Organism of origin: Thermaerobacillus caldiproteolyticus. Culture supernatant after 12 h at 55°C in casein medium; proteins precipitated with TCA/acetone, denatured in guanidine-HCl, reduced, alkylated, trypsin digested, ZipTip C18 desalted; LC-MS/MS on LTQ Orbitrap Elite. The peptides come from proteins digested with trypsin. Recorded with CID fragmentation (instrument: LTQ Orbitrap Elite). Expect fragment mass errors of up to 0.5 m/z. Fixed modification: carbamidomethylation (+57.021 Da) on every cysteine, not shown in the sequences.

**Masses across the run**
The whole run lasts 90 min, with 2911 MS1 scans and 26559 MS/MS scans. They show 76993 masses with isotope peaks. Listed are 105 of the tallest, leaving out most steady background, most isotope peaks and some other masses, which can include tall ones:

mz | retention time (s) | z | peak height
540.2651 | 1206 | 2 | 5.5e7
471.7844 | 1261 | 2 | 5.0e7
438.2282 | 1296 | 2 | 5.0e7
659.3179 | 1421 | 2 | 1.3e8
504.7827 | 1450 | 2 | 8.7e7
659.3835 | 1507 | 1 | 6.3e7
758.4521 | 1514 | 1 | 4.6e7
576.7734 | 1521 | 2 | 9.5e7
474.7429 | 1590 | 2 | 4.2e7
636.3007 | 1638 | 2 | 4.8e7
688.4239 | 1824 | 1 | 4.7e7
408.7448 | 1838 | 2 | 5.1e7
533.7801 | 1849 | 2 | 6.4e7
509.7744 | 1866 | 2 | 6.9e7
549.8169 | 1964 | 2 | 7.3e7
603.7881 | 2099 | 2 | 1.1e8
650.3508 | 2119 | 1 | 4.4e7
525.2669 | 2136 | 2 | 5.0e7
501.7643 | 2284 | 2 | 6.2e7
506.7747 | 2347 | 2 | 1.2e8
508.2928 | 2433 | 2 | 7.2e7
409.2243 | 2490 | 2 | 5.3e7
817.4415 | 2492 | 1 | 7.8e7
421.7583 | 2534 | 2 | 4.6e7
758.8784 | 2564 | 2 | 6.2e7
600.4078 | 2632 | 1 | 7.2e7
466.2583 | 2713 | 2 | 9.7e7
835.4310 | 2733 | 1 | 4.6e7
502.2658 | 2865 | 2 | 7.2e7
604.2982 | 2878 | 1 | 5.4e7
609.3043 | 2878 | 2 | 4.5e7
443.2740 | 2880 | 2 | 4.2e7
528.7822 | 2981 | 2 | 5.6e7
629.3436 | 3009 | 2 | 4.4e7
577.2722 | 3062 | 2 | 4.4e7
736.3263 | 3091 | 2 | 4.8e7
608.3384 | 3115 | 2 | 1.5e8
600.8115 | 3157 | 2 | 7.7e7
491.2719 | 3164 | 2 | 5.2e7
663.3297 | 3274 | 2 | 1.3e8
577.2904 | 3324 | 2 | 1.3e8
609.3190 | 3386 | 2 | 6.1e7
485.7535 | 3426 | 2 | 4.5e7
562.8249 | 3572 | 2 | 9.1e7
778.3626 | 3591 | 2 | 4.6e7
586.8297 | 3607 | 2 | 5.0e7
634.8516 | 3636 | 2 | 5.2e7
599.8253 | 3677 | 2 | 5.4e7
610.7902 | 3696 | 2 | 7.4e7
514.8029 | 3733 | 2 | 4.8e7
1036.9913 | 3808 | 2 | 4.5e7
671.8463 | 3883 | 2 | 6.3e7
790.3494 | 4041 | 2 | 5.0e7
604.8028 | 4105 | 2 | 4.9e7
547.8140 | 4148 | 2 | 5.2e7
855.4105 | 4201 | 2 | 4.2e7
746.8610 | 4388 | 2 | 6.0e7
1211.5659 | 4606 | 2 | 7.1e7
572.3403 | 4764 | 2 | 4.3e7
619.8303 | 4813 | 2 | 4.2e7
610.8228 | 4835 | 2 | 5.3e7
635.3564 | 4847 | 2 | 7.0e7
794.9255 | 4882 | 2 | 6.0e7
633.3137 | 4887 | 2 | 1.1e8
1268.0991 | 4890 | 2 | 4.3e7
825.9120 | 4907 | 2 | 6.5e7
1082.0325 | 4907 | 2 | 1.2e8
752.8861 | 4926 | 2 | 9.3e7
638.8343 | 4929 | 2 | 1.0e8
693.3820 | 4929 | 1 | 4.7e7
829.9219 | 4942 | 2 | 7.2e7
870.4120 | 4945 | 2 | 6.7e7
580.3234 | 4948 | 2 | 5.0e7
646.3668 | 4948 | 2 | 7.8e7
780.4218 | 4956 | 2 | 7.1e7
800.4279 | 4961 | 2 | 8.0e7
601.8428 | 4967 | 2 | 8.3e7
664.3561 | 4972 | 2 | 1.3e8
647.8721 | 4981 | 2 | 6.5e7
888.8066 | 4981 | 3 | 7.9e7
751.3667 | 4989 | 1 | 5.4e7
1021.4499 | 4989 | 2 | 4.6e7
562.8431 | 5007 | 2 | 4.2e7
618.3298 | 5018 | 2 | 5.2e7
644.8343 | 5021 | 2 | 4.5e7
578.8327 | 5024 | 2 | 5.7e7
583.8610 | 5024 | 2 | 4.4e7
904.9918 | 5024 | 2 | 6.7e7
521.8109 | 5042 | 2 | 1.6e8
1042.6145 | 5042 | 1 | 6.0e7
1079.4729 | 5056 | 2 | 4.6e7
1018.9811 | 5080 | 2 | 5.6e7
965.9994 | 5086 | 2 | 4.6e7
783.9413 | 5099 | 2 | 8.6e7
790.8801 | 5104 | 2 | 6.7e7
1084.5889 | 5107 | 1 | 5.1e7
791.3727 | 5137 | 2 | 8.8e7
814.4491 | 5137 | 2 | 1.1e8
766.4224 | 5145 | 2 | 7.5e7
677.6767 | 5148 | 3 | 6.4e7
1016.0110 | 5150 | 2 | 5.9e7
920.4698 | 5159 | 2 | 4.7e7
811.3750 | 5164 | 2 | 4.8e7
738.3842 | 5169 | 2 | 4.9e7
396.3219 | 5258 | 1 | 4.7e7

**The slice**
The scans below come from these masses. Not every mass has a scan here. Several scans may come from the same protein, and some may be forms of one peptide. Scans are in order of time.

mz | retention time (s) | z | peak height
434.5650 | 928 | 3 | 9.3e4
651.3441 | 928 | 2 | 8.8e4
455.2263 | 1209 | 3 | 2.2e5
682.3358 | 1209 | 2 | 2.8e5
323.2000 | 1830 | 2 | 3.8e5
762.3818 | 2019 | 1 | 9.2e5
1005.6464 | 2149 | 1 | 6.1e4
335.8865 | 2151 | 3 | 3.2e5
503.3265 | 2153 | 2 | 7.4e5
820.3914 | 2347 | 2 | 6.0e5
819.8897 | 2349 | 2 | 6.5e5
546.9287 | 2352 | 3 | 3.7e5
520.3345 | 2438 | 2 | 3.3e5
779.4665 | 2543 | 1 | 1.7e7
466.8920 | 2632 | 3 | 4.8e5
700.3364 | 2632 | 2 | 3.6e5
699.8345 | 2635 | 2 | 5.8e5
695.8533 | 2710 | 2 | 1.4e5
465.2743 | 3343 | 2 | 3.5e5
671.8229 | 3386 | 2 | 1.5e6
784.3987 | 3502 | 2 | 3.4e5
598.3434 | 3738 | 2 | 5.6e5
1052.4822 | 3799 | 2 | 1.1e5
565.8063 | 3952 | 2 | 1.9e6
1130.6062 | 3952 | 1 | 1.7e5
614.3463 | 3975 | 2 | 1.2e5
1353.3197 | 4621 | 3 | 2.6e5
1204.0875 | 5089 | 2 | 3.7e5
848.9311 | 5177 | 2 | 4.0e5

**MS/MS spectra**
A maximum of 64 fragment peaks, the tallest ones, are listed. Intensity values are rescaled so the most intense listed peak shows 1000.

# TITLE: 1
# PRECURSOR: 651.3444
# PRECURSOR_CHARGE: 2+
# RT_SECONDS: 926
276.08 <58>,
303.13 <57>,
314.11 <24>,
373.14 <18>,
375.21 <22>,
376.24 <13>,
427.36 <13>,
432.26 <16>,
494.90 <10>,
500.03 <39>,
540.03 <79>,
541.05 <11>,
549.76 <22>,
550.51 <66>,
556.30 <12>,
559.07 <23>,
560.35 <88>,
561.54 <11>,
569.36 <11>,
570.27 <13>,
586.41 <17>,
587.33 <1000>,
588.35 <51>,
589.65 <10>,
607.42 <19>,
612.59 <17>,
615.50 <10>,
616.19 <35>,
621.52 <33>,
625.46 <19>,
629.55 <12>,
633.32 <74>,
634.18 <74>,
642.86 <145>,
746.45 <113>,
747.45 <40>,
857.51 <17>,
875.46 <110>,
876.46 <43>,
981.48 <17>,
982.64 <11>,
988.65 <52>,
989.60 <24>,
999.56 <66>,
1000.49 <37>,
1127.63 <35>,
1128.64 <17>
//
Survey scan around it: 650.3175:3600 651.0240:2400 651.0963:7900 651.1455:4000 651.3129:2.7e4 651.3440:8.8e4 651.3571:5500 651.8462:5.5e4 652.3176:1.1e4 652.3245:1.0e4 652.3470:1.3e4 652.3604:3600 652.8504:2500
Best candidate: ANQLEGEKEKR (99%)
Protein: Aspartokinase (HNR31_001311, A0A7W0BZK2, Thermaerobacillus caldiproteolyticus)
Peak annotations: y2 at 303.13 | b3 at 314.11 | y3 at 432.26 | b5 at 556.30 | y4 at 560.35 | y4 13C at 561.54 | y6 at 746.45 | y6 13C at 747.45 | y7 at 875.46 | y7 13C at 876.46 | y8 at 988.65 | y8 13C at 989.60 | b9 at 999.56 | b9 13C at 1000.49 | b10 at 1127.63 | b10 13C at 1128.64

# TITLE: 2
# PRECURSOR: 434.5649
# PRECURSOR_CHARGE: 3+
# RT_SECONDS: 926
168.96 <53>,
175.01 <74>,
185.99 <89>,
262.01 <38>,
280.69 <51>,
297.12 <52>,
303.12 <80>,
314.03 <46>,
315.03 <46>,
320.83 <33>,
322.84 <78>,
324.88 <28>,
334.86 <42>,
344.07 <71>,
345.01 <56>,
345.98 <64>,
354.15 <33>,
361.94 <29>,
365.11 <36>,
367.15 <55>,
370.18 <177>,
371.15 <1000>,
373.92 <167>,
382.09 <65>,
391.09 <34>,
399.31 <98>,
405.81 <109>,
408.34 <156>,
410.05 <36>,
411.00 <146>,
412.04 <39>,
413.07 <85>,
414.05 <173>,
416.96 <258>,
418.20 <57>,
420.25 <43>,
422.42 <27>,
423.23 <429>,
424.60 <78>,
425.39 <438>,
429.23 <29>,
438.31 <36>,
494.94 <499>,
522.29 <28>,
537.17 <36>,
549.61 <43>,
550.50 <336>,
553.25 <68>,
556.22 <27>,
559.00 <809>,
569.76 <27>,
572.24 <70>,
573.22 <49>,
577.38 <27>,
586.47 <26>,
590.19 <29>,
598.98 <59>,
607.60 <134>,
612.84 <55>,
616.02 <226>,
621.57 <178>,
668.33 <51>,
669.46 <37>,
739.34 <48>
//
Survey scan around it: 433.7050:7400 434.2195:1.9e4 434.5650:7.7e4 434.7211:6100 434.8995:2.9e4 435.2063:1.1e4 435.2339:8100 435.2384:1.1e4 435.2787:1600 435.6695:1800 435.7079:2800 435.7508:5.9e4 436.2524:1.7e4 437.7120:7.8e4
Same neutral mass as scan 1, at another charge and at about the same time. Recurring here: that scan's b3, b5 and y2.
Best candidate: ANQLEGEKEKR (99%)
Protein: Aspartokinase (HNR31_001311, A0A7W0BZK2, Thermaerobacillus caldiproteolyticus)
Peak annotations: y1 at 175.01 | b2 at 185.99 | y2 at 303.12 | b3 at 314.03 | y6++ at 373.92 | y10+++ at 411.00 | y3-H2O at 414.05 | y8++ at 494.94 | b5 at 556.22 | y9++ at 559.00 | y10++ at 616.02

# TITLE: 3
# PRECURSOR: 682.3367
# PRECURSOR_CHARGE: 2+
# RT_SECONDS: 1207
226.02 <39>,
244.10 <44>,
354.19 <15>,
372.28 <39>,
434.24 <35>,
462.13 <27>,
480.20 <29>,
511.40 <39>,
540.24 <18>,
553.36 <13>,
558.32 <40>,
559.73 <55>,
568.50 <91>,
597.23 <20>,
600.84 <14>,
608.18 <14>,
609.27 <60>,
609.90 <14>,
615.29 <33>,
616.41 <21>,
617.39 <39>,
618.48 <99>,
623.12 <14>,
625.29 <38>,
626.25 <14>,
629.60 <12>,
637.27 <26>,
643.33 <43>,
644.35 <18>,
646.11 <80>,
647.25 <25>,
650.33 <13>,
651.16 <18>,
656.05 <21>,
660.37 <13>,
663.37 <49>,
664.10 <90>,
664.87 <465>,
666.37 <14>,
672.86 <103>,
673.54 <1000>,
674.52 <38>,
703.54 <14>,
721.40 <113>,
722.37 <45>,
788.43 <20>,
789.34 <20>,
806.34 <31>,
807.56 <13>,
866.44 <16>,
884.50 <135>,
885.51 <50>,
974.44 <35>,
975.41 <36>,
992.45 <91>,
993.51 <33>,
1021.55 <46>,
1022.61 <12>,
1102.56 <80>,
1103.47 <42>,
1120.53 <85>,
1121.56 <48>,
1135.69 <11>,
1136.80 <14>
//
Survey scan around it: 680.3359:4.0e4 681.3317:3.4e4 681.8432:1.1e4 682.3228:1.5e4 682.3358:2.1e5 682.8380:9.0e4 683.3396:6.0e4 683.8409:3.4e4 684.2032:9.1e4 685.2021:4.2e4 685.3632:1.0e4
Best candidate: EVNHYYGEKPK (99%)
Protein: NTP pyrophosphatase (Non-canonical NTP hydrolase) (HNR31_001827, A0A7V9Z6S4, Thermaerobacillus caldiproteolyticus)
Peak annotations: y2 at 244.10 | y3 at 372.28 | b4 at 480.20 | y8++ at 511.40 | y5 at 558.32 | y9++ at 568.50 | a5 at 615.29 | b5-H2O at 625.29 | b5 at 643.33 | b5 13C at 644.35 | parent-H2O++ at 673.54 | y6 at 721.40 | y6 13C at 722.37 | b6 at 806.34 | y7 at 884.50 | y7 13C at 885.51 | b8-H2O at 974.44 | b8-NH3 at 975.41 | b8 at 992.45 | b8 13C at 993.51 | y8 at 1021.55 | y8 13C at 1022.61 | b9-H2O at 1102.56 | b9 at 1120.53 | b9 13C at 1121.56

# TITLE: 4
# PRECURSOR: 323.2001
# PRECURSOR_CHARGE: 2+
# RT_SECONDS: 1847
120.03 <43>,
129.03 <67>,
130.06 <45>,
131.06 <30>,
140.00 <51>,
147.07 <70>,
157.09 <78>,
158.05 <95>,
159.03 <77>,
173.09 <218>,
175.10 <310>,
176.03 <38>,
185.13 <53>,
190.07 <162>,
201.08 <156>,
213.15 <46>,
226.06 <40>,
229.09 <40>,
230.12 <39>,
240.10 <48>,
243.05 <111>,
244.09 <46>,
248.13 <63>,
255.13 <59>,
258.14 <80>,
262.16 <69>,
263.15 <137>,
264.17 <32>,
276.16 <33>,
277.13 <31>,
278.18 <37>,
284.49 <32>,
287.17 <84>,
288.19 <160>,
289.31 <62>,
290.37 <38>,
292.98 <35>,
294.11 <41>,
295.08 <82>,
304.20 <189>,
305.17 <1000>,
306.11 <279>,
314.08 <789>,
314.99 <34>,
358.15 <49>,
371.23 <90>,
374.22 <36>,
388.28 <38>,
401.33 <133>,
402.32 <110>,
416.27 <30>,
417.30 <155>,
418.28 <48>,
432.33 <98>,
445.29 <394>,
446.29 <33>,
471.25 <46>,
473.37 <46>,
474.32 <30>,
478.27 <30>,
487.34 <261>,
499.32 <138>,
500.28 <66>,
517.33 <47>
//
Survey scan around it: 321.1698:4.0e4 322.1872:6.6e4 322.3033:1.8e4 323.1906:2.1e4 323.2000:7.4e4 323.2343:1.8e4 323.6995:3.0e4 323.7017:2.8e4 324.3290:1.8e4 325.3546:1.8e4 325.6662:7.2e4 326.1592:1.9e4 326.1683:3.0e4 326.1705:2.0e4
Best candidate: no confident match

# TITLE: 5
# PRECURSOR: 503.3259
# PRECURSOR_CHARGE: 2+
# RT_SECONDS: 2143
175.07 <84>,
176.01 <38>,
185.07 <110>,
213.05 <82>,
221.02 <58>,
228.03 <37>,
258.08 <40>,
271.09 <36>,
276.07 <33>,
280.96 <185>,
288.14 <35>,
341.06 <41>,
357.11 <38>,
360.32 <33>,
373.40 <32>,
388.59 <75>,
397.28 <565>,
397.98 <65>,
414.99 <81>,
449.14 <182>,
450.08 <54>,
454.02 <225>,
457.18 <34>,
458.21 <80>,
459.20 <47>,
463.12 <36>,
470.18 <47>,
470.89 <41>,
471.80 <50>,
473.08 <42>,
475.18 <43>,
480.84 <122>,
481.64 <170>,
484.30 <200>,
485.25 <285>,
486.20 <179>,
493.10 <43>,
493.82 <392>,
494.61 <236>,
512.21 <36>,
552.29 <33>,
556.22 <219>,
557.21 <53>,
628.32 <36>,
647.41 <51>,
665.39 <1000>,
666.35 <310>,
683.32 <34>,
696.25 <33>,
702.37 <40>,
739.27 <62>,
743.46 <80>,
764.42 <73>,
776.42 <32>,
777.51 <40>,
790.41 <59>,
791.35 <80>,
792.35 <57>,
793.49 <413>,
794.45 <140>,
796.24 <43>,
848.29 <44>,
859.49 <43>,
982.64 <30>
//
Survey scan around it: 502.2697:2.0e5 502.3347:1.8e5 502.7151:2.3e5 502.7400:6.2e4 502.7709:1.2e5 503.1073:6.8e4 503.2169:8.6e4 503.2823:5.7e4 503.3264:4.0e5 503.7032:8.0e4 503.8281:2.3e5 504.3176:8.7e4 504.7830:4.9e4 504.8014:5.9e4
Best candidate: VIKPNPPIK (98%)
Protein: 7,8-dihydroneopterin aldolase (HNR31_003549, A0A7W0C111, Thermaerobacillus caldiproteolyticus)
Peak annotations: a2 at 185.07 | b2 at 213.05 | b3 at 341.06 | y3 at 357.11 | y7++ at 397.28 | y8++ or y4 at 454.02 | b5 at 552.29 | y6 at 665.39 | y6 13C at 666.35 | y7-NH3 at 776.42 | y7 at 793.49 | y7 13C at 794.45 | b8 at 859.49

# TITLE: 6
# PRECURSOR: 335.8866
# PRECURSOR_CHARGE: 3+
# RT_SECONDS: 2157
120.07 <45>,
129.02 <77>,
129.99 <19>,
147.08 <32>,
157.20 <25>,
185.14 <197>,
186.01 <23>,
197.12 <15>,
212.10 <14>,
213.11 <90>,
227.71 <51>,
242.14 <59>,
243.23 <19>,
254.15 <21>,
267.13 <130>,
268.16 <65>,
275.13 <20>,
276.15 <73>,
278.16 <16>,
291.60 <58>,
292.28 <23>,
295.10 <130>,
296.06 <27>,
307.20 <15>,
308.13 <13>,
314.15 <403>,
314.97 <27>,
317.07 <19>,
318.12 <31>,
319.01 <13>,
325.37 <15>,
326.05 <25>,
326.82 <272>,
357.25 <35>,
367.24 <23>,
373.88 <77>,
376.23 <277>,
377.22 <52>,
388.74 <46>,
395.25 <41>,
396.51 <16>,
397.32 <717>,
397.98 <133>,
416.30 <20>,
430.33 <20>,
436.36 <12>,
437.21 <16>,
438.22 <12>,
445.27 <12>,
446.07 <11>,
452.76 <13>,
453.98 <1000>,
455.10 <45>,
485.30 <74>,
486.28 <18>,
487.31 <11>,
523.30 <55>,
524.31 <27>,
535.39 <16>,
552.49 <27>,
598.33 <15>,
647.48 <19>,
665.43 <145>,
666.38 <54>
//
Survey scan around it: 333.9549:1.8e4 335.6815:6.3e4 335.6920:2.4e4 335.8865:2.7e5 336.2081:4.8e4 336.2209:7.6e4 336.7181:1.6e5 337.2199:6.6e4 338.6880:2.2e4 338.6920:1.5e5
The same neutral mass as scan 5, in a different charge state and at about the same time. Shared peaks include scan 5's b2, b5, y3, y6 and y7++.
Best candidate: VIKPNPPIK (99%)
Protein: 7,8-dihydroneopterin aldolase (HNR31_003549, A0A7W0C111, Thermaerobacillus caldiproteolyticus)
Peak annotations: y1 at 147.08 | a2 at 185.14 | b2 at 213.11 | y4++ at 227.71 | y3 at 357.25 | b7++ at 373.88 | y7++ at 397.32 | b8++ at 430.33 | y8++ at 453.98 | b5 at 552.49 | y6 at 665.43 | y6 13C at 666.38

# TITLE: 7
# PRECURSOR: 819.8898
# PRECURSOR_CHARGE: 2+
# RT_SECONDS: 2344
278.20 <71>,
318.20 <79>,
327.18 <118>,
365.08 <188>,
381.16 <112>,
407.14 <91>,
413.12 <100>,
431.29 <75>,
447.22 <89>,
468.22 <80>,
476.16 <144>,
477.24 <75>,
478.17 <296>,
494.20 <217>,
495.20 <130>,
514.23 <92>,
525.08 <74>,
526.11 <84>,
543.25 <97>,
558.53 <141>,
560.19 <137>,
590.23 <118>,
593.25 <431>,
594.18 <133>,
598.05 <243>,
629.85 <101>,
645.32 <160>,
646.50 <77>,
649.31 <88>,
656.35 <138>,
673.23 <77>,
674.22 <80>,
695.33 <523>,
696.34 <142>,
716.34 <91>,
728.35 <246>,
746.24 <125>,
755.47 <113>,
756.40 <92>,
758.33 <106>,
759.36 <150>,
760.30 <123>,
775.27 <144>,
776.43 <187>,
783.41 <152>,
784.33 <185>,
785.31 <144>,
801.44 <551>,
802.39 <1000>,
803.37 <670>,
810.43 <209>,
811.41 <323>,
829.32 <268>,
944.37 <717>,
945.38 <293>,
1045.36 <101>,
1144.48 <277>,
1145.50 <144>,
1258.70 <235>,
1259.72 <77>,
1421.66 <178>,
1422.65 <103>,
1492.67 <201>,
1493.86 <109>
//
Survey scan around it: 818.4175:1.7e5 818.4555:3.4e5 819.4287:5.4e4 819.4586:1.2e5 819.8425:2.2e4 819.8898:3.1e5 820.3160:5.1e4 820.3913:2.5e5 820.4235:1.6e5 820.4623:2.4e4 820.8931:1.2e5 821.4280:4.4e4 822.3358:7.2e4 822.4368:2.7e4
Best candidate: AGNSDRLDDTVNYAK (99%)
Protein: 7,8-dihydroneopterin aldolase (HNR31_003549, A0A7W0C111, Thermaerobacillus caldiproteolyticus)
Peak annotations: y3 at 381.16 | y4-NH3 at 478.17 | y4 at 495.20 | y10++ at 598.05 | b12++ at 629.85 | y6 at 695.33 | y14++ at 784.33 | y7 at 810.43 | b8 at 829.32 | b9 at 944.37 | b9 13C at 945.38 | b10 at 1045.36 | b11 at 1144.48 | b11 13C at 1145.50 | b13 at 1421.66 | b13 13C at 1422.65 | b14 at 1492.67 | b14 13C at 1493.86

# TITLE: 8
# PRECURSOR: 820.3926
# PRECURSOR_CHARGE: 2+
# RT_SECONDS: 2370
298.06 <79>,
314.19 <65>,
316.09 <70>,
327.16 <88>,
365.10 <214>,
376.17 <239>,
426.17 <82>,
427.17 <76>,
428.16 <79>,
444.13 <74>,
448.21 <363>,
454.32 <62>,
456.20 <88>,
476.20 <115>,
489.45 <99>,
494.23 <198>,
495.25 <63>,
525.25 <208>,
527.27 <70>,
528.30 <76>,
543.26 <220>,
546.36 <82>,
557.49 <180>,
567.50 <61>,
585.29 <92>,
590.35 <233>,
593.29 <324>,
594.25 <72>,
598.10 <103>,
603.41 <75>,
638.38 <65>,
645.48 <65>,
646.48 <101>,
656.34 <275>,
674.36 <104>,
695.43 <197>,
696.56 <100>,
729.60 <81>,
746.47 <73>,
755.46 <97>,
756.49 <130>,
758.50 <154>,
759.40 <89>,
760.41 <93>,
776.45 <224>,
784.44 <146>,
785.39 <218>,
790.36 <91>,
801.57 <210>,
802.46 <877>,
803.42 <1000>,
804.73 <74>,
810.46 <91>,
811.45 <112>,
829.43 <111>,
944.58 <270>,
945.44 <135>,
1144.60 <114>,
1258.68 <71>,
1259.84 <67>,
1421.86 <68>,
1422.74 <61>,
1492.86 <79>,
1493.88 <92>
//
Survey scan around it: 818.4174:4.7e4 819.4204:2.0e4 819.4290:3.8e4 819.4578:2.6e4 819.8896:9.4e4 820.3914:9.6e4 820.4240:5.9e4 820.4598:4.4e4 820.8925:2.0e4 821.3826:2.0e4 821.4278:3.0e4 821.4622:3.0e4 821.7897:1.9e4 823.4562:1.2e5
Best candidate: AGNSDRLDDTVNYAK picked at isotope +1 (99%)
Protein: 7,8-dihydroneopterin aldolase (HNR31_003549, A0A7W0C111, Thermaerobacillus caldiproteolyticus)
Peak annotations: b5-NH3 at 428.16 | y8-H2O++ at 454.32 | y10++ at 598.10 | y11-H2O++ at 646.48 | y6 at 695.43 | y6 13C at 696.56 | y14++ at 784.44 | y7 at 810.46 | b8 at 829.43 | b9 at 944.58 | b9 13C at 945.44 | b11 at 1144.60 | b12 at 1258.68 | b12 13C at 1259.84 | b13 at 1421.86 | b13 13C at 1422.74

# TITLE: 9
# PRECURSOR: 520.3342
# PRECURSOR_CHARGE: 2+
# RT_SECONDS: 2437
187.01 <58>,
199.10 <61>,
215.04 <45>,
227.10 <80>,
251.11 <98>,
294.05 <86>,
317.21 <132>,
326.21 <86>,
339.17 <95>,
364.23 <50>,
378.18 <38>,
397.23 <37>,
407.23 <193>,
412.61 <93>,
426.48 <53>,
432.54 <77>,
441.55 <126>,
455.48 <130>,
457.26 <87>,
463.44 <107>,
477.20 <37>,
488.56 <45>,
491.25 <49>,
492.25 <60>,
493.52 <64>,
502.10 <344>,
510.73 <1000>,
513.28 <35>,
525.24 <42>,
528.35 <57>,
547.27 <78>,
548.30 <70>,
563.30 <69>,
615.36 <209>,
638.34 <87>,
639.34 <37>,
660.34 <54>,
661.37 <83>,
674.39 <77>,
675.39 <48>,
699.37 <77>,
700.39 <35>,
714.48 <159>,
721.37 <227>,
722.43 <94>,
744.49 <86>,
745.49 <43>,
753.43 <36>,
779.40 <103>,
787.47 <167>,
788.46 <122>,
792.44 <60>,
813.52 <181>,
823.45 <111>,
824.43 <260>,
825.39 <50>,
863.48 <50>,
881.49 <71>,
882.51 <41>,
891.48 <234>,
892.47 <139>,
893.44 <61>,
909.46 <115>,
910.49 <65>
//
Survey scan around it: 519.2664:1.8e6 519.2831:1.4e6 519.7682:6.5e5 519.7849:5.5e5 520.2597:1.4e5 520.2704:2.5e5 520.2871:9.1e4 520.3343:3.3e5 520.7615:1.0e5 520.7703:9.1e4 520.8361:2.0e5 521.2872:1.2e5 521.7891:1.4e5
Best candidate: IIVVSAPGKR (99%)
Protein: Aspartokinase (HNR31_001311, A0A7W0BZK2, Thermaerobacillus caldiproteolyticus)
Peak annotations: a2 at 199.10 | b2 at 227.10 | b3 at 326.21 | a4 at 397.23 | b4-H2O or y8++ at 407.23 | y4 at 457.26 | y5 at 528.35 | y6 at 615.36 | y7 at 714.48 | y8 at 813.52

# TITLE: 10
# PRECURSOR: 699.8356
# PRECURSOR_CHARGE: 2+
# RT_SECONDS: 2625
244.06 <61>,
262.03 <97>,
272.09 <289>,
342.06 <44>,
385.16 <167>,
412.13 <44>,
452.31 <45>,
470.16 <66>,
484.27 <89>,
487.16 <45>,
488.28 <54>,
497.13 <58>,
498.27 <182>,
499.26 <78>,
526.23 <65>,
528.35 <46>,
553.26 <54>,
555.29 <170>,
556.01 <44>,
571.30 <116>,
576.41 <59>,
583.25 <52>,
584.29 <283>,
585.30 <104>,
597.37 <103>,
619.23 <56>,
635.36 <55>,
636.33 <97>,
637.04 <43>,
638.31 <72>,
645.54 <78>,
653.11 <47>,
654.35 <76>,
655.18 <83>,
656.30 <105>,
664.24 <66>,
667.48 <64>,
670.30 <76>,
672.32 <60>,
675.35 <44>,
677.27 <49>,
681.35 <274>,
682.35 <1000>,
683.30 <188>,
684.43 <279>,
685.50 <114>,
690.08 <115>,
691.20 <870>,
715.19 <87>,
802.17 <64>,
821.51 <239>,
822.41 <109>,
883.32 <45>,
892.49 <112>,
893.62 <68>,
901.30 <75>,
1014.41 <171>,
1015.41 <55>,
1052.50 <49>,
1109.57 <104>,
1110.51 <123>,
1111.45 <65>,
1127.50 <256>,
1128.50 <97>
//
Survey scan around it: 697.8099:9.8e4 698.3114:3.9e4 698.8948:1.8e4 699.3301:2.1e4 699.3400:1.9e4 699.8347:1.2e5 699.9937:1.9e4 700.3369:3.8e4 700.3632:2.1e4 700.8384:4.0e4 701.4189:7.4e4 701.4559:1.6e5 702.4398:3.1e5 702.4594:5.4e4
Best candidate: CEGCAHSVLIPR (99%)
Protein: DUF951 domain-containing protein (HNR31_001114, A0A7W0BZQ0, Thermaerobacillus caldiproteolyticus)
Peak annotations: a2 at 262.03 | b2-H2O or y2 at 272.09 | y3 at 385.16 | y4 at 498.27 | y4 13C at 499.26 | y5 at 597.37 | y6-NH3 at 667.48 | y6 at 684.43 | y6 13C at 685.50 | parent-H2O++ at 691.20 | b6 at 715.19 | b7 at 802.17 | y7 at 821.51 | y7 13C at 822.41 | b8-H2O at 883.32 | y8 at 892.49 | y8 13C at 893.62 | b8 at 901.30 | b9 at 1014.41 | b9 13C at 1015.41 | y9 at 1052.50 | y10 at 1109.57 | b10 at 1127.50 | b10 13C at 1128.50

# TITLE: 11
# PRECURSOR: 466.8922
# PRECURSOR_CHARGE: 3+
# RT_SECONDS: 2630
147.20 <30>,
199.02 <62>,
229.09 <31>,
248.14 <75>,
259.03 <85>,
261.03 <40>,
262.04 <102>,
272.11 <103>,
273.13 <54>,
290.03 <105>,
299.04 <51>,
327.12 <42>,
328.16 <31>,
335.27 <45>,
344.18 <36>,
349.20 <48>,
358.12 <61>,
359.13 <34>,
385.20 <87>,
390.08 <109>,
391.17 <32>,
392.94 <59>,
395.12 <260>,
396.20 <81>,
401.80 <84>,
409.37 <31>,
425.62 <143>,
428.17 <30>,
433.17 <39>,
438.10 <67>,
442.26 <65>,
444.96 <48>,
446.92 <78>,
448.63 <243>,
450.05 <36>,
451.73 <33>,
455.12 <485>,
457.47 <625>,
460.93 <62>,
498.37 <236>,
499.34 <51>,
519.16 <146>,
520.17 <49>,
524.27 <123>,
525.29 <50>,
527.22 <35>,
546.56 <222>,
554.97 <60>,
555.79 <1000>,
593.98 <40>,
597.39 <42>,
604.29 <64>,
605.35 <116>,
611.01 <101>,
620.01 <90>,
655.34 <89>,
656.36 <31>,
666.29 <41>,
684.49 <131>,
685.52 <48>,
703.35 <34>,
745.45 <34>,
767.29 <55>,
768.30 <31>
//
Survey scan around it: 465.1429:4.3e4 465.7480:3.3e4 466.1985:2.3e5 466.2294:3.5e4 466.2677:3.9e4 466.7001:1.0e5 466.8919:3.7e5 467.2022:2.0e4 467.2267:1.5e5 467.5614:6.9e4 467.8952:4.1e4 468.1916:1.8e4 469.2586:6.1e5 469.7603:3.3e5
Same neutral mass as scan 10, in a different charge state and at about the same time. The peaks in common include scan 10's y3, y4, y5 and y6.
Best candidate: CEGCAHSVLIPR (99%)
Protein: DUF951 domain-containing protein (HNR31_001114, A0A7W0BZQ0, Thermaerobacillus caldiproteolyticus)
Peak annotations: a2 at 262.04 | y2 at 272.11 | b2 at 290.03 | b6++ at 358.12 | y3 at 385.20 | b7++ at 401.80 | y8++ at 446.92 | y4 at 498.37 | y4 13C at 499.34 | y10++ at 555.79 | y5 at 597.39 | y11-H2O++ at 611.01 | y11++ at 620.01 | y6 at 684.49 | y6 13C at 685.52

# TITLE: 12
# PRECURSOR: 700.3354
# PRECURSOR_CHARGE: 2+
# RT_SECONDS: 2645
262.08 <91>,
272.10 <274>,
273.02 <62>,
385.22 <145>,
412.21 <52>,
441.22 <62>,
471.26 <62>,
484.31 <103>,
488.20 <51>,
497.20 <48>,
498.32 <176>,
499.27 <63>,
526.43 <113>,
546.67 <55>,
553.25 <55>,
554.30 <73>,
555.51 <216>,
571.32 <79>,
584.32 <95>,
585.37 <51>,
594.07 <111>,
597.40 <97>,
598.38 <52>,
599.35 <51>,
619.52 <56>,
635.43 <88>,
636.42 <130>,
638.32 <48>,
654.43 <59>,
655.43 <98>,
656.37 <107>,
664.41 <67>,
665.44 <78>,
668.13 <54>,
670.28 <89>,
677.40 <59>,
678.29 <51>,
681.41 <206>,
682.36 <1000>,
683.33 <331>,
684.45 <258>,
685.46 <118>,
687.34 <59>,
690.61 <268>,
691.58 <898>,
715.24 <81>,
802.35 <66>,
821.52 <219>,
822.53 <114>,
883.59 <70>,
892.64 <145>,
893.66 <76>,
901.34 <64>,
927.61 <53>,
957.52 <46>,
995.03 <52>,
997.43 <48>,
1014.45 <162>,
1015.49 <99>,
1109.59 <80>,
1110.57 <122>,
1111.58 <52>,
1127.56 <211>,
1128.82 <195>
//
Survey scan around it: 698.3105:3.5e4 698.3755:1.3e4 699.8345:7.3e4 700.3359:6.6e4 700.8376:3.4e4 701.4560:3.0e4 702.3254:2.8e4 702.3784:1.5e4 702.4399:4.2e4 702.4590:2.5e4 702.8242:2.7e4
Best candidate: CEGCAHSVLIPR picked at isotope +1 (99%)
Protein: DUF951 domain-containing protein (HNR31_001114, A0A7W0BZQ0, Thermaerobacillus caldiproteolyticus)
Peak annotations: a2 at 262.08 | b2-H2O or y2 at 272.10 | y3 at 385.22 | y4 at 498.32 | y4 13C at 499.27 | y10++ at 555.51 | y5 at 597.40 | y6 at 684.45 | y6 13C at 685.46 | a6 at 687.34 | b6 at 715.24 | b7 at 802.35 | y7 at 821.52 | y7 13C at 822.53 | y8 at 892.64 | y8 13C at 893.66 | b8 at 901.34 | b9-NH3 at 997.43 | b9 at 1014.45 | b9 13C at 1015.49 | y10 at 1109.59 | b10 at 1127.56

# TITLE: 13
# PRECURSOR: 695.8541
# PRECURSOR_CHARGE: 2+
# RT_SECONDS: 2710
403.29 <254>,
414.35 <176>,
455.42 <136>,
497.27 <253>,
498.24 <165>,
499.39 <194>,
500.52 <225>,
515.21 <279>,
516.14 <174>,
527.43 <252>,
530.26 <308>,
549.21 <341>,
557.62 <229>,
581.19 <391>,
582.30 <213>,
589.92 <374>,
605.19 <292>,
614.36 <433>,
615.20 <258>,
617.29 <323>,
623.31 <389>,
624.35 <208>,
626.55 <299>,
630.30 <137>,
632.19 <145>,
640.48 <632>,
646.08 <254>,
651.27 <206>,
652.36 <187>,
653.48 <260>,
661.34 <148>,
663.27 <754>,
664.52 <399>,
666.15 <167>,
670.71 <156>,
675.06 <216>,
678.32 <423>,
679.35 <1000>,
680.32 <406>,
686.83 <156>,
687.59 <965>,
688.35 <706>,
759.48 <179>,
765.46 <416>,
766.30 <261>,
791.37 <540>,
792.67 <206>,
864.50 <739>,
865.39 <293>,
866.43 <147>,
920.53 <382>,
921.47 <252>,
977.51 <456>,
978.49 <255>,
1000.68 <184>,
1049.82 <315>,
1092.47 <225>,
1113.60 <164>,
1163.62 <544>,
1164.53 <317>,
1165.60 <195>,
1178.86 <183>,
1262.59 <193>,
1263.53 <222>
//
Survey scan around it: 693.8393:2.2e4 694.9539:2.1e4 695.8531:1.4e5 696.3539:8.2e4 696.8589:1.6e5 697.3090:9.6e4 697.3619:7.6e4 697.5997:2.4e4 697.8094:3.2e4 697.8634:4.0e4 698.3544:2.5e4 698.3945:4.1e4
Best candidate: KVADIVCSDVER (99%)
Protein: Aspartokinase (HNR31_001311, A0A7W0BZK2, Thermaerobacillus caldiproteolyticus)
Peak annotations: y3 at 403.29 | b4 at 414.35 | a5 at 499.39 | b5 at 527.43 | b6 at 626.55 | y11++ at 632.19 | parent-H2O++ at 686.83 | y6 at 765.46 | y6 13C at 766.30 | y7 at 864.50 | y7 13C at 865.39 | y8 at 977.51 | y8 13C at 978.49 | y9 at 1092.47 | y10 at 1163.62 | y10 13C at 1164.53 | y11 at 1262.59

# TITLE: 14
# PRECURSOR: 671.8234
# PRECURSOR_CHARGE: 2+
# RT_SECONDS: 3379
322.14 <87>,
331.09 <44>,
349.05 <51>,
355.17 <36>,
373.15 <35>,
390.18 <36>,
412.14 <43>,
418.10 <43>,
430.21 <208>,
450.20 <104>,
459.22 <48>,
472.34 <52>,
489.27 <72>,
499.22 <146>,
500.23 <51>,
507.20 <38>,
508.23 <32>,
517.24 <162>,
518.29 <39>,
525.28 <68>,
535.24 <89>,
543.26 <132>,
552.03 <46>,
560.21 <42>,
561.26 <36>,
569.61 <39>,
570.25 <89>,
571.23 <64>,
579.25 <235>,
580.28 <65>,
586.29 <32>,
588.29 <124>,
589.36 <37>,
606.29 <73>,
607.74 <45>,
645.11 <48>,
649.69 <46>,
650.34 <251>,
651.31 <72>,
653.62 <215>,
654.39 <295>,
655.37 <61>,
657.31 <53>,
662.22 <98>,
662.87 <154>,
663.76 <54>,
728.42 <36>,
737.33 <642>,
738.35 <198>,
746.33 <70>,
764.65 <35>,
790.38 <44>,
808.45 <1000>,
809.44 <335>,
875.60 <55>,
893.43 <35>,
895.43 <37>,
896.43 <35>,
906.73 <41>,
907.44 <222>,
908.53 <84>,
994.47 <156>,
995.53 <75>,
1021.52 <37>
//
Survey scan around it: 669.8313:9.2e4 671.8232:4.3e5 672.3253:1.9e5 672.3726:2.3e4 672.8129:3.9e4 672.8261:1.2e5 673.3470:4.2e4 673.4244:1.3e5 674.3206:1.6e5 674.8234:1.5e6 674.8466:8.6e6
Best candidate: FGGSSVASAEQFR (99%)
Protein: Aspartokinase (HNR31_001311, A0A7W0BZK2, Thermaerobacillus caldiproteolyticus)
Peak annotations: y2 at 322.14 | b4-H2O at 331.09 | b4 at 349.05 | b5-H2O at 418.10 | y3 at 450.20 | a6 at 507.20 | b6-H2O at 517.24 | b6-H2O 13C at 518.29 | b6 at 535.24 | y11++ at 570.25 | y4 at 579.25 | y4 13C at 580.28 | b7-H2O at 588.29 | b7-H2O 13C at 589.36 | b7 at 606.29 | y5 at 650.34 | y5 13C at 651.31 | parent-H2O++ at 662.87 | y6 at 737.33 | y6 13C at 738.35 | b9-H2O at 746.33 | y7-H2O at 790.38 | y7 at 808.45 | y7 13C at 809.44 | b10 at 893.43 | y8 at 907.44 | y8 13C at 908.53 | y9 at 994.47 | y9 13C at 995.53 | b11 at 1021.52

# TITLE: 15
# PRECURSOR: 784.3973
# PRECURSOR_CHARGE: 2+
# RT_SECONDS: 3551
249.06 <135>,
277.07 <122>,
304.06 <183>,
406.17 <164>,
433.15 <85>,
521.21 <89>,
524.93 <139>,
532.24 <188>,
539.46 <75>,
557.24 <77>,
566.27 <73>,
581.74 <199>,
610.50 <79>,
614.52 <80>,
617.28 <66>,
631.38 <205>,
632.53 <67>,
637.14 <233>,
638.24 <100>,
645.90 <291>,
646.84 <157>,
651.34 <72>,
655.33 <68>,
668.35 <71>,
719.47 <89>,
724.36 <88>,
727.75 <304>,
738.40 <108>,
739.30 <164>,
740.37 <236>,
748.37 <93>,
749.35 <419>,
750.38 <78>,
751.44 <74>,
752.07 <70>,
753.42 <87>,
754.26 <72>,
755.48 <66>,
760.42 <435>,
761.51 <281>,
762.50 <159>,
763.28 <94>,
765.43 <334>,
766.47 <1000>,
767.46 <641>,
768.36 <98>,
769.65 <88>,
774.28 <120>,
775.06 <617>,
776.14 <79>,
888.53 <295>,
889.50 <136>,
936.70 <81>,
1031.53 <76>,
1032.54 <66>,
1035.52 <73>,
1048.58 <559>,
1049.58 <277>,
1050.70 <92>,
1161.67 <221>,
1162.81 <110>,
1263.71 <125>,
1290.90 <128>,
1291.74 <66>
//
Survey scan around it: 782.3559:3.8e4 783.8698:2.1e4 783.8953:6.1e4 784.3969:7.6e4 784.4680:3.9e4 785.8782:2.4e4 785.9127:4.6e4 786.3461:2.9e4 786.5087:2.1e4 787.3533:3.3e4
Best candidate: LYEICKEVVEER picked at isotope +1 (99%)
Protein: 7,8-dihydroneopterin aldolase (HNR31_003549, A0A7W0C111, Thermaerobacillus caldiproteolyticus)
Peak annotations: a2 at 249.06 | b2 at 277.07 | y2 at 304.06 | b3 at 406.17 | y3 at 433.15 | y8++ at 524.93 | y4 at 532.24 | y5 at 631.38 | y5 13C at 632.53 | y10++ at 645.90 | a5 at 651.34 | y11++ at 727.75 | y6 at 760.42 | parent-H2O++ at 775.06 | y7 at 888.53 | y7 13C at 889.50 | y8-NH3 at 1031.53 | b8 at 1035.52 | y8 at 1048.58 | y8 13C at 1049.58 | y9 at 1161.67 | y9 13C at 1162.81 | b10 at 1263.71

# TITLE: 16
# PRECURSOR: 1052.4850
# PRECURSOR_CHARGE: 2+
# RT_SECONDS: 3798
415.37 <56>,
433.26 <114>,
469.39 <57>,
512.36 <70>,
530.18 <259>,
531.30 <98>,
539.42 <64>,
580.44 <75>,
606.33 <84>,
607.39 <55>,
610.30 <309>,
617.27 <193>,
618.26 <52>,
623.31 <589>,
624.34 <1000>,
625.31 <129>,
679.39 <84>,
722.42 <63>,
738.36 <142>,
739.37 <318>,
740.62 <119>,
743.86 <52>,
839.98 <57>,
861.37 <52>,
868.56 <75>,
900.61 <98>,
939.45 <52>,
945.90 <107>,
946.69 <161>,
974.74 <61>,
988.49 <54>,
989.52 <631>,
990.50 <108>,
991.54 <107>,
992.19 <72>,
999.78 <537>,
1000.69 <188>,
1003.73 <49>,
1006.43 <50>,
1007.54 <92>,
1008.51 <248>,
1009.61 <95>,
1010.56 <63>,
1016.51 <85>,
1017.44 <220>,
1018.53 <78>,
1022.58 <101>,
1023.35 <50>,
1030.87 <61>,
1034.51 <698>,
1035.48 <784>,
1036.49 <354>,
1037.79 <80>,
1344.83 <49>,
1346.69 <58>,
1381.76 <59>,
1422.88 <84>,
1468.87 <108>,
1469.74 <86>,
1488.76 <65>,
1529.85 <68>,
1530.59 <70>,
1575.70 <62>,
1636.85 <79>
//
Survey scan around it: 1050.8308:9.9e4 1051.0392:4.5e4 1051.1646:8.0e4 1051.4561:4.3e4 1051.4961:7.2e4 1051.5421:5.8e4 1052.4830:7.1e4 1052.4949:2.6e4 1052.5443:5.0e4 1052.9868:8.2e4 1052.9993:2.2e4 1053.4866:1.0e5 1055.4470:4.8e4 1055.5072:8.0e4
Best candidate: unknown

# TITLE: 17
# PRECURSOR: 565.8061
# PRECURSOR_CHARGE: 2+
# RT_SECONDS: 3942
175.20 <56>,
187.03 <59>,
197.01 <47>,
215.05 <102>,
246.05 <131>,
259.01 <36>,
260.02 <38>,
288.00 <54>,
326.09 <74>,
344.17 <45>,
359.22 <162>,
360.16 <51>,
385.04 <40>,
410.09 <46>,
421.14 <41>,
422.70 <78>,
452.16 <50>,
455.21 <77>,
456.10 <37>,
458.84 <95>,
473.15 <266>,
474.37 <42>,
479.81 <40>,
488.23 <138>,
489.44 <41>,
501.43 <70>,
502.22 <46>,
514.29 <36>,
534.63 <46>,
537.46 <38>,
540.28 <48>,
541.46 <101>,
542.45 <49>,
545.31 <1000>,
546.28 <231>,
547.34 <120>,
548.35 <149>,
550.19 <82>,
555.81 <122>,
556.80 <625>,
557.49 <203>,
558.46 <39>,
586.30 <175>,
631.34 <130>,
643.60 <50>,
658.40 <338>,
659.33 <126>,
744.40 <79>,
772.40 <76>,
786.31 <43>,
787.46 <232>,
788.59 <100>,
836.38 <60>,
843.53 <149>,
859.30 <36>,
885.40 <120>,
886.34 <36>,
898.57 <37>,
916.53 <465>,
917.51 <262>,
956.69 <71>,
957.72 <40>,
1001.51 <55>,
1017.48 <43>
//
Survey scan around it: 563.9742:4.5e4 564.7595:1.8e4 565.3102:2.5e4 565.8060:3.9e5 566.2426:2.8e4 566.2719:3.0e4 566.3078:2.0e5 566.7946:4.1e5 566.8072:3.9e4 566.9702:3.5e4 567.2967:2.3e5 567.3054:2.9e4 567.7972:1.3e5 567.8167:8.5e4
Best candidate: LTEELGELAR (99%)
Protein: NTP pyrophosphatase (Non-canonical NTP hydrolase) (HNR31_001827, A0A7V9Z6S4, Thermaerobacillus caldiproteolyticus)
Peak annotations: y1 at 175.20 | a2 at 187.03 | b2 at 215.05 | y2 at 246.05 | b3-H2O at 326.09 | b3 at 344.17 | y3 at 359.22 | y3 13C at 360.16 | b4-H2O at 455.21 | y8++ at 458.84 | b4 at 473.15 | y4 at 488.23 | y5 at 545.31 | y5 13C at 546.28 | parent-H2O++ at 556.80 | b5 at 586.30 | y6 at 658.40 | y6 13C at 659.33 | a7 at 744.40 | b7 at 772.40 | y7 at 787.46 | y7 13C at 788.59 | b8 at 885.40 | b8 13C at 886.34 | y8 at 916.53 | y8 13C at 917.51 | y9 at 1017.48

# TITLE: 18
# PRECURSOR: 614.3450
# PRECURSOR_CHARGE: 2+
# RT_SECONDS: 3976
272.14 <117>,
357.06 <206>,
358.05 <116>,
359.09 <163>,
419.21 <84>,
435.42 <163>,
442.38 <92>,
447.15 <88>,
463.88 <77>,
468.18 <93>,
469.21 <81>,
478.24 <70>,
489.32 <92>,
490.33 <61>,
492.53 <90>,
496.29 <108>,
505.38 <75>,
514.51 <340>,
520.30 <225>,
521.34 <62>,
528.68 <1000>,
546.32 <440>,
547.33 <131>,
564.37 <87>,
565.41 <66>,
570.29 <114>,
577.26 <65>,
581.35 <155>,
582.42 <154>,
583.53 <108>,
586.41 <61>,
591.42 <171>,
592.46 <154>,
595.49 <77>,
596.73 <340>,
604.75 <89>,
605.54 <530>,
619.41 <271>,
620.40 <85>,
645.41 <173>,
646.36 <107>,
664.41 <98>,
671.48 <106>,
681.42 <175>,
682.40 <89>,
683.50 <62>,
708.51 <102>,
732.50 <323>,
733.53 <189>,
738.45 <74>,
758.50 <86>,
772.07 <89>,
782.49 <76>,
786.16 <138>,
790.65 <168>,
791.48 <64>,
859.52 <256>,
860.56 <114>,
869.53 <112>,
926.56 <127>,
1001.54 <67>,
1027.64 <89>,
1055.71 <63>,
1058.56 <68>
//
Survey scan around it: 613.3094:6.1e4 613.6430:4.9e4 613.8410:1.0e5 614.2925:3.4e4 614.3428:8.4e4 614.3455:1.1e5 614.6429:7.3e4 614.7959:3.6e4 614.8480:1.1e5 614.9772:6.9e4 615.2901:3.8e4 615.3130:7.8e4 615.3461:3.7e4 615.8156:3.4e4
Best candidate: SLTGHIVTFPR (99%)
Protein: Aspartokinase (HNR31_001311, A0A7W0BZK2, Thermaerobacillus caldiproteolyticus)
Peak annotations: y2 at 272.14 | b4 at 359.09 | y3 at 419.21 | y7++ at 435.42 | y8++ at 463.88 | b5-H2O at 478.24 | b5 at 496.29 | y9-H2O++ at 505.38 | y9++ at 514.51 | y4 at 520.30 | y4 13C at 521.34 | a6 at 581.35 | b6-H2O at 591.42 | parent-H2O++ at 605.54 | y5 at 619.41 | y5 13C at 620.40 | b7 at 708.51 | y6 at 732.50 | y6 13C at 733.53 | y7 at 869.53 | y8 at 926.56 | y9 at 1027.64

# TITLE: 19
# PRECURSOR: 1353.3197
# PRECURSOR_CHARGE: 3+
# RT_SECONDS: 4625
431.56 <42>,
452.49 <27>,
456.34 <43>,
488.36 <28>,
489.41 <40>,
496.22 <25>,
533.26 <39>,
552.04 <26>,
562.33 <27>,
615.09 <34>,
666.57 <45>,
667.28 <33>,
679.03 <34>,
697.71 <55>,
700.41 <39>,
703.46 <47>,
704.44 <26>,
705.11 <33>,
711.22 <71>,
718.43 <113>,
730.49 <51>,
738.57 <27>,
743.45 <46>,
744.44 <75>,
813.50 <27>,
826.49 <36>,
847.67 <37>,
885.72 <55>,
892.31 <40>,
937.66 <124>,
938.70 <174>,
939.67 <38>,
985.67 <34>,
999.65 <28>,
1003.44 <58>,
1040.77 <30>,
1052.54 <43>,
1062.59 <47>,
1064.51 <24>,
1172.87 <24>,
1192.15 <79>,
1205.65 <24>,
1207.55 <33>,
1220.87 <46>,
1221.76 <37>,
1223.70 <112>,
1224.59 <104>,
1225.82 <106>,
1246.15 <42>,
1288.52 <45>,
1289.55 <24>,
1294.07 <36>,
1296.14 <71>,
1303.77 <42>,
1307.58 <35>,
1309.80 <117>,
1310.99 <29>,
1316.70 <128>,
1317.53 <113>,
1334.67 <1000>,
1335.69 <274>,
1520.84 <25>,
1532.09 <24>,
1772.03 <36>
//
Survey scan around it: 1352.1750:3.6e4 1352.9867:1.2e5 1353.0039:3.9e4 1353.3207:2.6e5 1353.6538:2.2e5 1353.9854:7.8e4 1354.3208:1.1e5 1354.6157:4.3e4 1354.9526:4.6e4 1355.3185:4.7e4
Best candidate: not identified

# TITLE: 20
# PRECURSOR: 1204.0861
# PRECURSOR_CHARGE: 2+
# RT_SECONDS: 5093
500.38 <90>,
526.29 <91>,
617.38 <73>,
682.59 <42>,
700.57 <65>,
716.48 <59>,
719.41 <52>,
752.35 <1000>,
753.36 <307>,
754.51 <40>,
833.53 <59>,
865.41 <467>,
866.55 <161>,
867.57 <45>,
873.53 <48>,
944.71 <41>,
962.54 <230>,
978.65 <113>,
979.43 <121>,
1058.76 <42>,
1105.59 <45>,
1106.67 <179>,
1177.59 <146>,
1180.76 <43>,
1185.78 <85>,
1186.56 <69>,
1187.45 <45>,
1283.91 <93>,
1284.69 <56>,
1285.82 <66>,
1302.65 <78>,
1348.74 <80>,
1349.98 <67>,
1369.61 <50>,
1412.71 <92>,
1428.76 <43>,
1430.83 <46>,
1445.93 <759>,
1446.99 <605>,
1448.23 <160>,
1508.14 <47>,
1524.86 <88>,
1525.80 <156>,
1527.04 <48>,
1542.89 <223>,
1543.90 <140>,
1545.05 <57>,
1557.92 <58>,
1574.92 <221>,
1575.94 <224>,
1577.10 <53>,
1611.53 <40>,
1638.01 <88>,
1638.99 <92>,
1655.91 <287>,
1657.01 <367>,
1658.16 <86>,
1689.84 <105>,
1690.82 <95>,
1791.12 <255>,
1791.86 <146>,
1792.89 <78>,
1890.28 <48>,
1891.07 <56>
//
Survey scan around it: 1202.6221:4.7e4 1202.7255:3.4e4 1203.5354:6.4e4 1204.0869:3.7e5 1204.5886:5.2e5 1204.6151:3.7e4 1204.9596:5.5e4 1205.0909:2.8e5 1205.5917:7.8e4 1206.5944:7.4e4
Best candidate: EAGIFVTDEPGNAQILPESYEK (99%)
Protein: Aspartokinase (HNR31_001311, A0A7W0BZK2, Thermaerobacillus caldiproteolyticus)
Peak annotations: b5-H2O at 500.38 | y4 at 526.29 | b6 at 617.38 | b7-H2O at 700.57 | y6 at 752.35 | y6 13C at 753.36 | b8 at 833.53 | y7 at 865.41 | y7 13C at 866.55 | b9-H2O at 944.71 | b9 at 962.54 | y8 at 978.65 | y9 at 1106.67 | y10 at 1177.59 | y12 at 1348.74 | b14-NH3 at 1412.71 | y13-NH3 at 1428.76 | y13 at 1445.93 | y13 13C at 1446.99 | b15-H2O at 1524.86 | b15-NH3 at 1525.80 | b15 at 1542.89 | b15 13C at 1543.90 | y14-NH3 at 1557.92 | y14 at 1574.92 | y14 13C at 1575.94 | b16-H2O at 1638.01 | b16 at 1655.91 | b16 13C at 1657.01 | y15 at 1689.84 | y15 13C at 1690.82 | y16 at 1791.12

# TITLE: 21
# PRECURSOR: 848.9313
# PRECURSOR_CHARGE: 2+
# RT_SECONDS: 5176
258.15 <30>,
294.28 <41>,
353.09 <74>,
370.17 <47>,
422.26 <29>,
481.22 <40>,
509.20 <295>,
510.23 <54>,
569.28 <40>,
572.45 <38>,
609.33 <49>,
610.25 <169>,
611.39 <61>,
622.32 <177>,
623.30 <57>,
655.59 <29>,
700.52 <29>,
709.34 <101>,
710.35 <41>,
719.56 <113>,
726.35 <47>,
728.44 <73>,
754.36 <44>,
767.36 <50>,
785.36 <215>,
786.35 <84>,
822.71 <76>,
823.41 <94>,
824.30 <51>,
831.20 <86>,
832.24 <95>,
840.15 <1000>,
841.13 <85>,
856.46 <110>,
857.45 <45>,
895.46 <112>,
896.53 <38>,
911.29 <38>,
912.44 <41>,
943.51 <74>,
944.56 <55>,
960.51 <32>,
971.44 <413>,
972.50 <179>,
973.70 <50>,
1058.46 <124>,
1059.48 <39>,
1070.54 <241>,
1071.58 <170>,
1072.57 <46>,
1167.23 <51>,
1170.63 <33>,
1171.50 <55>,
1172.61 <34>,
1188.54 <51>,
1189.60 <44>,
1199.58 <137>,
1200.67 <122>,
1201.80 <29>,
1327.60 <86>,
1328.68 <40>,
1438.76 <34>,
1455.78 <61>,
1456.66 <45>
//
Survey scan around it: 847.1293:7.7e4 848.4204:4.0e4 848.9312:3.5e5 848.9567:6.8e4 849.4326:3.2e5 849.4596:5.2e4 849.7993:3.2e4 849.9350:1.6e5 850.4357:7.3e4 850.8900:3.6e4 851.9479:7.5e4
Best candidate: QLQQEVDAYISQFK (99%)
Protein: NTP pyrophosphatase (Non-canonical NTP hydrolase) (HNR31_001827, A0A7V9Z6S4, Thermaerobacillus caldiproteolyticus)
Peak annotations: y2 at 294.28 | b3-NH3 at 353.09 | b3 at 370.17 | y3 at 422.26 | b4-NH3 at 481.22 | y4 at 509.20 | y4 13C at 510.23 | b5-H2O at 609.33 | b5-NH3 at 610.25 | b5-NH3 13C at 611.39 | y5 at 622.32 | y5 13C at 623.30 | b6-NH3 at 709.34 | b6-NH3 13C at 710.35 | y12-H2O++ at 719.56 | b6 at 726.35 | y12++ at 728.44 | y6-H2O at 767.36 | y6 at 785.36 | y6 13C at 786.35 | b7-H2O at 823.41 | parent-H2O++ at 840.15 | y7 at 856.46 | y7 13C at 857.45 | b8-NH3 at 895.46 | b8-NH3 13C at 896.53 | b8 at 912.44 | y8 at 971.44 | y8 13C at 972.50 | b9-NH3 at 1058.46 | b9-NH3 13C at 1059.48 | y9 at 1070.54 | y9 13C at 1071.58 | b10-H2O at 1170.63 | b10-NH3 at 1171.50 | b10-NH3 13C at 1172.61 | b10 at 1188.54 | b10 13C at 1189.60 | y10 at 1199.58 | y10 13C at 1200.67 | y11 at 1327.60 | y11 13C at 1328.68 | y12 at 1455.78 | y12 13C at 1456.66

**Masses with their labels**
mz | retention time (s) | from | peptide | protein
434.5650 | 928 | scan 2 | ANQLEGEKEKR | Aspartokinase (A0A7W0BZK2)
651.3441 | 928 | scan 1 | ANQLEGEKEKR | Aspartokinase (A0A7W0BZK2)
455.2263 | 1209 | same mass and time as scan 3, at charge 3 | EVNHYYGEKPK | NTP pyrophosphatase (Non-canonical NTP hydrolase) (A0A7V9Z6S4)
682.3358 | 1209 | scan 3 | EVNHYYGEKPK | NTP pyrophosphatase (Non-canonical NTP hydrolase) (A0A7V9Z6S4)
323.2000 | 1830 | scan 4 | unknown | -
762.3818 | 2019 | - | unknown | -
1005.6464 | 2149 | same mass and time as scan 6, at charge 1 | VIKPNPPIK | 7,8-dihydroneopterin aldolase (A0A7W0C111)
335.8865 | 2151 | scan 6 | VIKPNPPIK | 7,8-dihydroneopterin aldolase (A0A7W0C111)
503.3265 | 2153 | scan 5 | VIKPNPPIK | 7,8-dihydroneopterin aldolase (A0A7W0C111)
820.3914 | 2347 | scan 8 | AGNSDRLDDTVNYAK picked at isotope +1 | 7,8-dihydroneopterin aldolase (A0A7W0C111)
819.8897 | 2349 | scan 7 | AGNSDRLDDTVNYAK | 7,8-dihydroneopterin aldolase (A0A7W0C111)
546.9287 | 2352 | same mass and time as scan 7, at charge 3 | AGNSDRLDDTVNYAK | 7,8-dihydroneopterin aldolase (A0A7W0C111)
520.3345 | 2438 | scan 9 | IIVVSAPGKR | Aspartokinase (A0A7W0BZK2)
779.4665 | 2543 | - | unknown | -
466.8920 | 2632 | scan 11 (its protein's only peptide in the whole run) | CEGCAHSVLIPR | DUF951 domain-containing protein (A0A7W0BZQ0) (rests on one peptide)
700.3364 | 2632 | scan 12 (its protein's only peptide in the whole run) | CEGCAHSVLIPR picked at isotope +1 | DUF951 domain-containing protein (A0A7W0BZQ0) (rests on one peptide)
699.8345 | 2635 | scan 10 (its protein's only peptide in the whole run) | CEGCAHSVLIPR | DUF951 domain-containing protein (A0A7W0BZQ0) (rests on one peptide)
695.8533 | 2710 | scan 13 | KVADIVCSDVER | Aspartokinase (A0A7W0BZK2)
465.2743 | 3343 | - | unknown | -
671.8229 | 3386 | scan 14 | FGGSSVASAEQFR | Aspartokinase (A0A7W0BZK2)
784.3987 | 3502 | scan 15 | LYEICKEVVEER picked at isotope +1 | 7,8-dihydroneopterin aldolase (A0A7W0C111)
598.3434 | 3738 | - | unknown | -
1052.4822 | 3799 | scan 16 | unknown | -
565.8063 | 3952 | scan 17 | LTEELGELAR | NTP pyrophosphatase (Non-canonical NTP hydrolase) (A0A7V9Z6S4)
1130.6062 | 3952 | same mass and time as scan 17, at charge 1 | LTEELGELAR | NTP pyrophosphatase (Non-canonical NTP hydrolase) (A0A7V9Z6S4)
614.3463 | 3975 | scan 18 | SLTGHIVTFPR | Aspartokinase (A0A7W0BZK2)
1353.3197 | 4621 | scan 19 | unknown | -
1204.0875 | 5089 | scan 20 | EAGIFVTDEPGNAQILPESYEK | Aspartokinase (A0A7W0BZK2)
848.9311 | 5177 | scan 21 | QLQQEVDAYISQFK | NTP pyrophosphatase (Non-canonical NTP hydrolase) (A0A7V9Z6S4)

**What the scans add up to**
- Scans 1, 2, 9, 13, 14, 18 and 20: 6 peptides of Aspartokinase (HNR31_001311, A0A7W0BZK2, Thermaerobacillus caldiproteolyticus). These scans cover residues 6-30, 32-41, 146-167, 187-197 and 355-365 of its 456 residues.
- Scans 3, 17 and 21: 3 peptides of NTP pyrophosphatase (Non-canonical NTP hydrolase) (HNR31_001827, A0A7V9Z6S4, Thermaerobacillus caldiproteolyticus). These scans cover residues 8-21 and 34-54 of its 109 residues.
- Scans 5, 6, 7, 8 and 15: 3 peptides of 7,8-dihydroneopterin aldolase (HNR31_003549, A0A7W0C111, Thermaerobacillus caldiproteolyticus). These scans cover residues 48-74 and 104-112 of its 126 residues.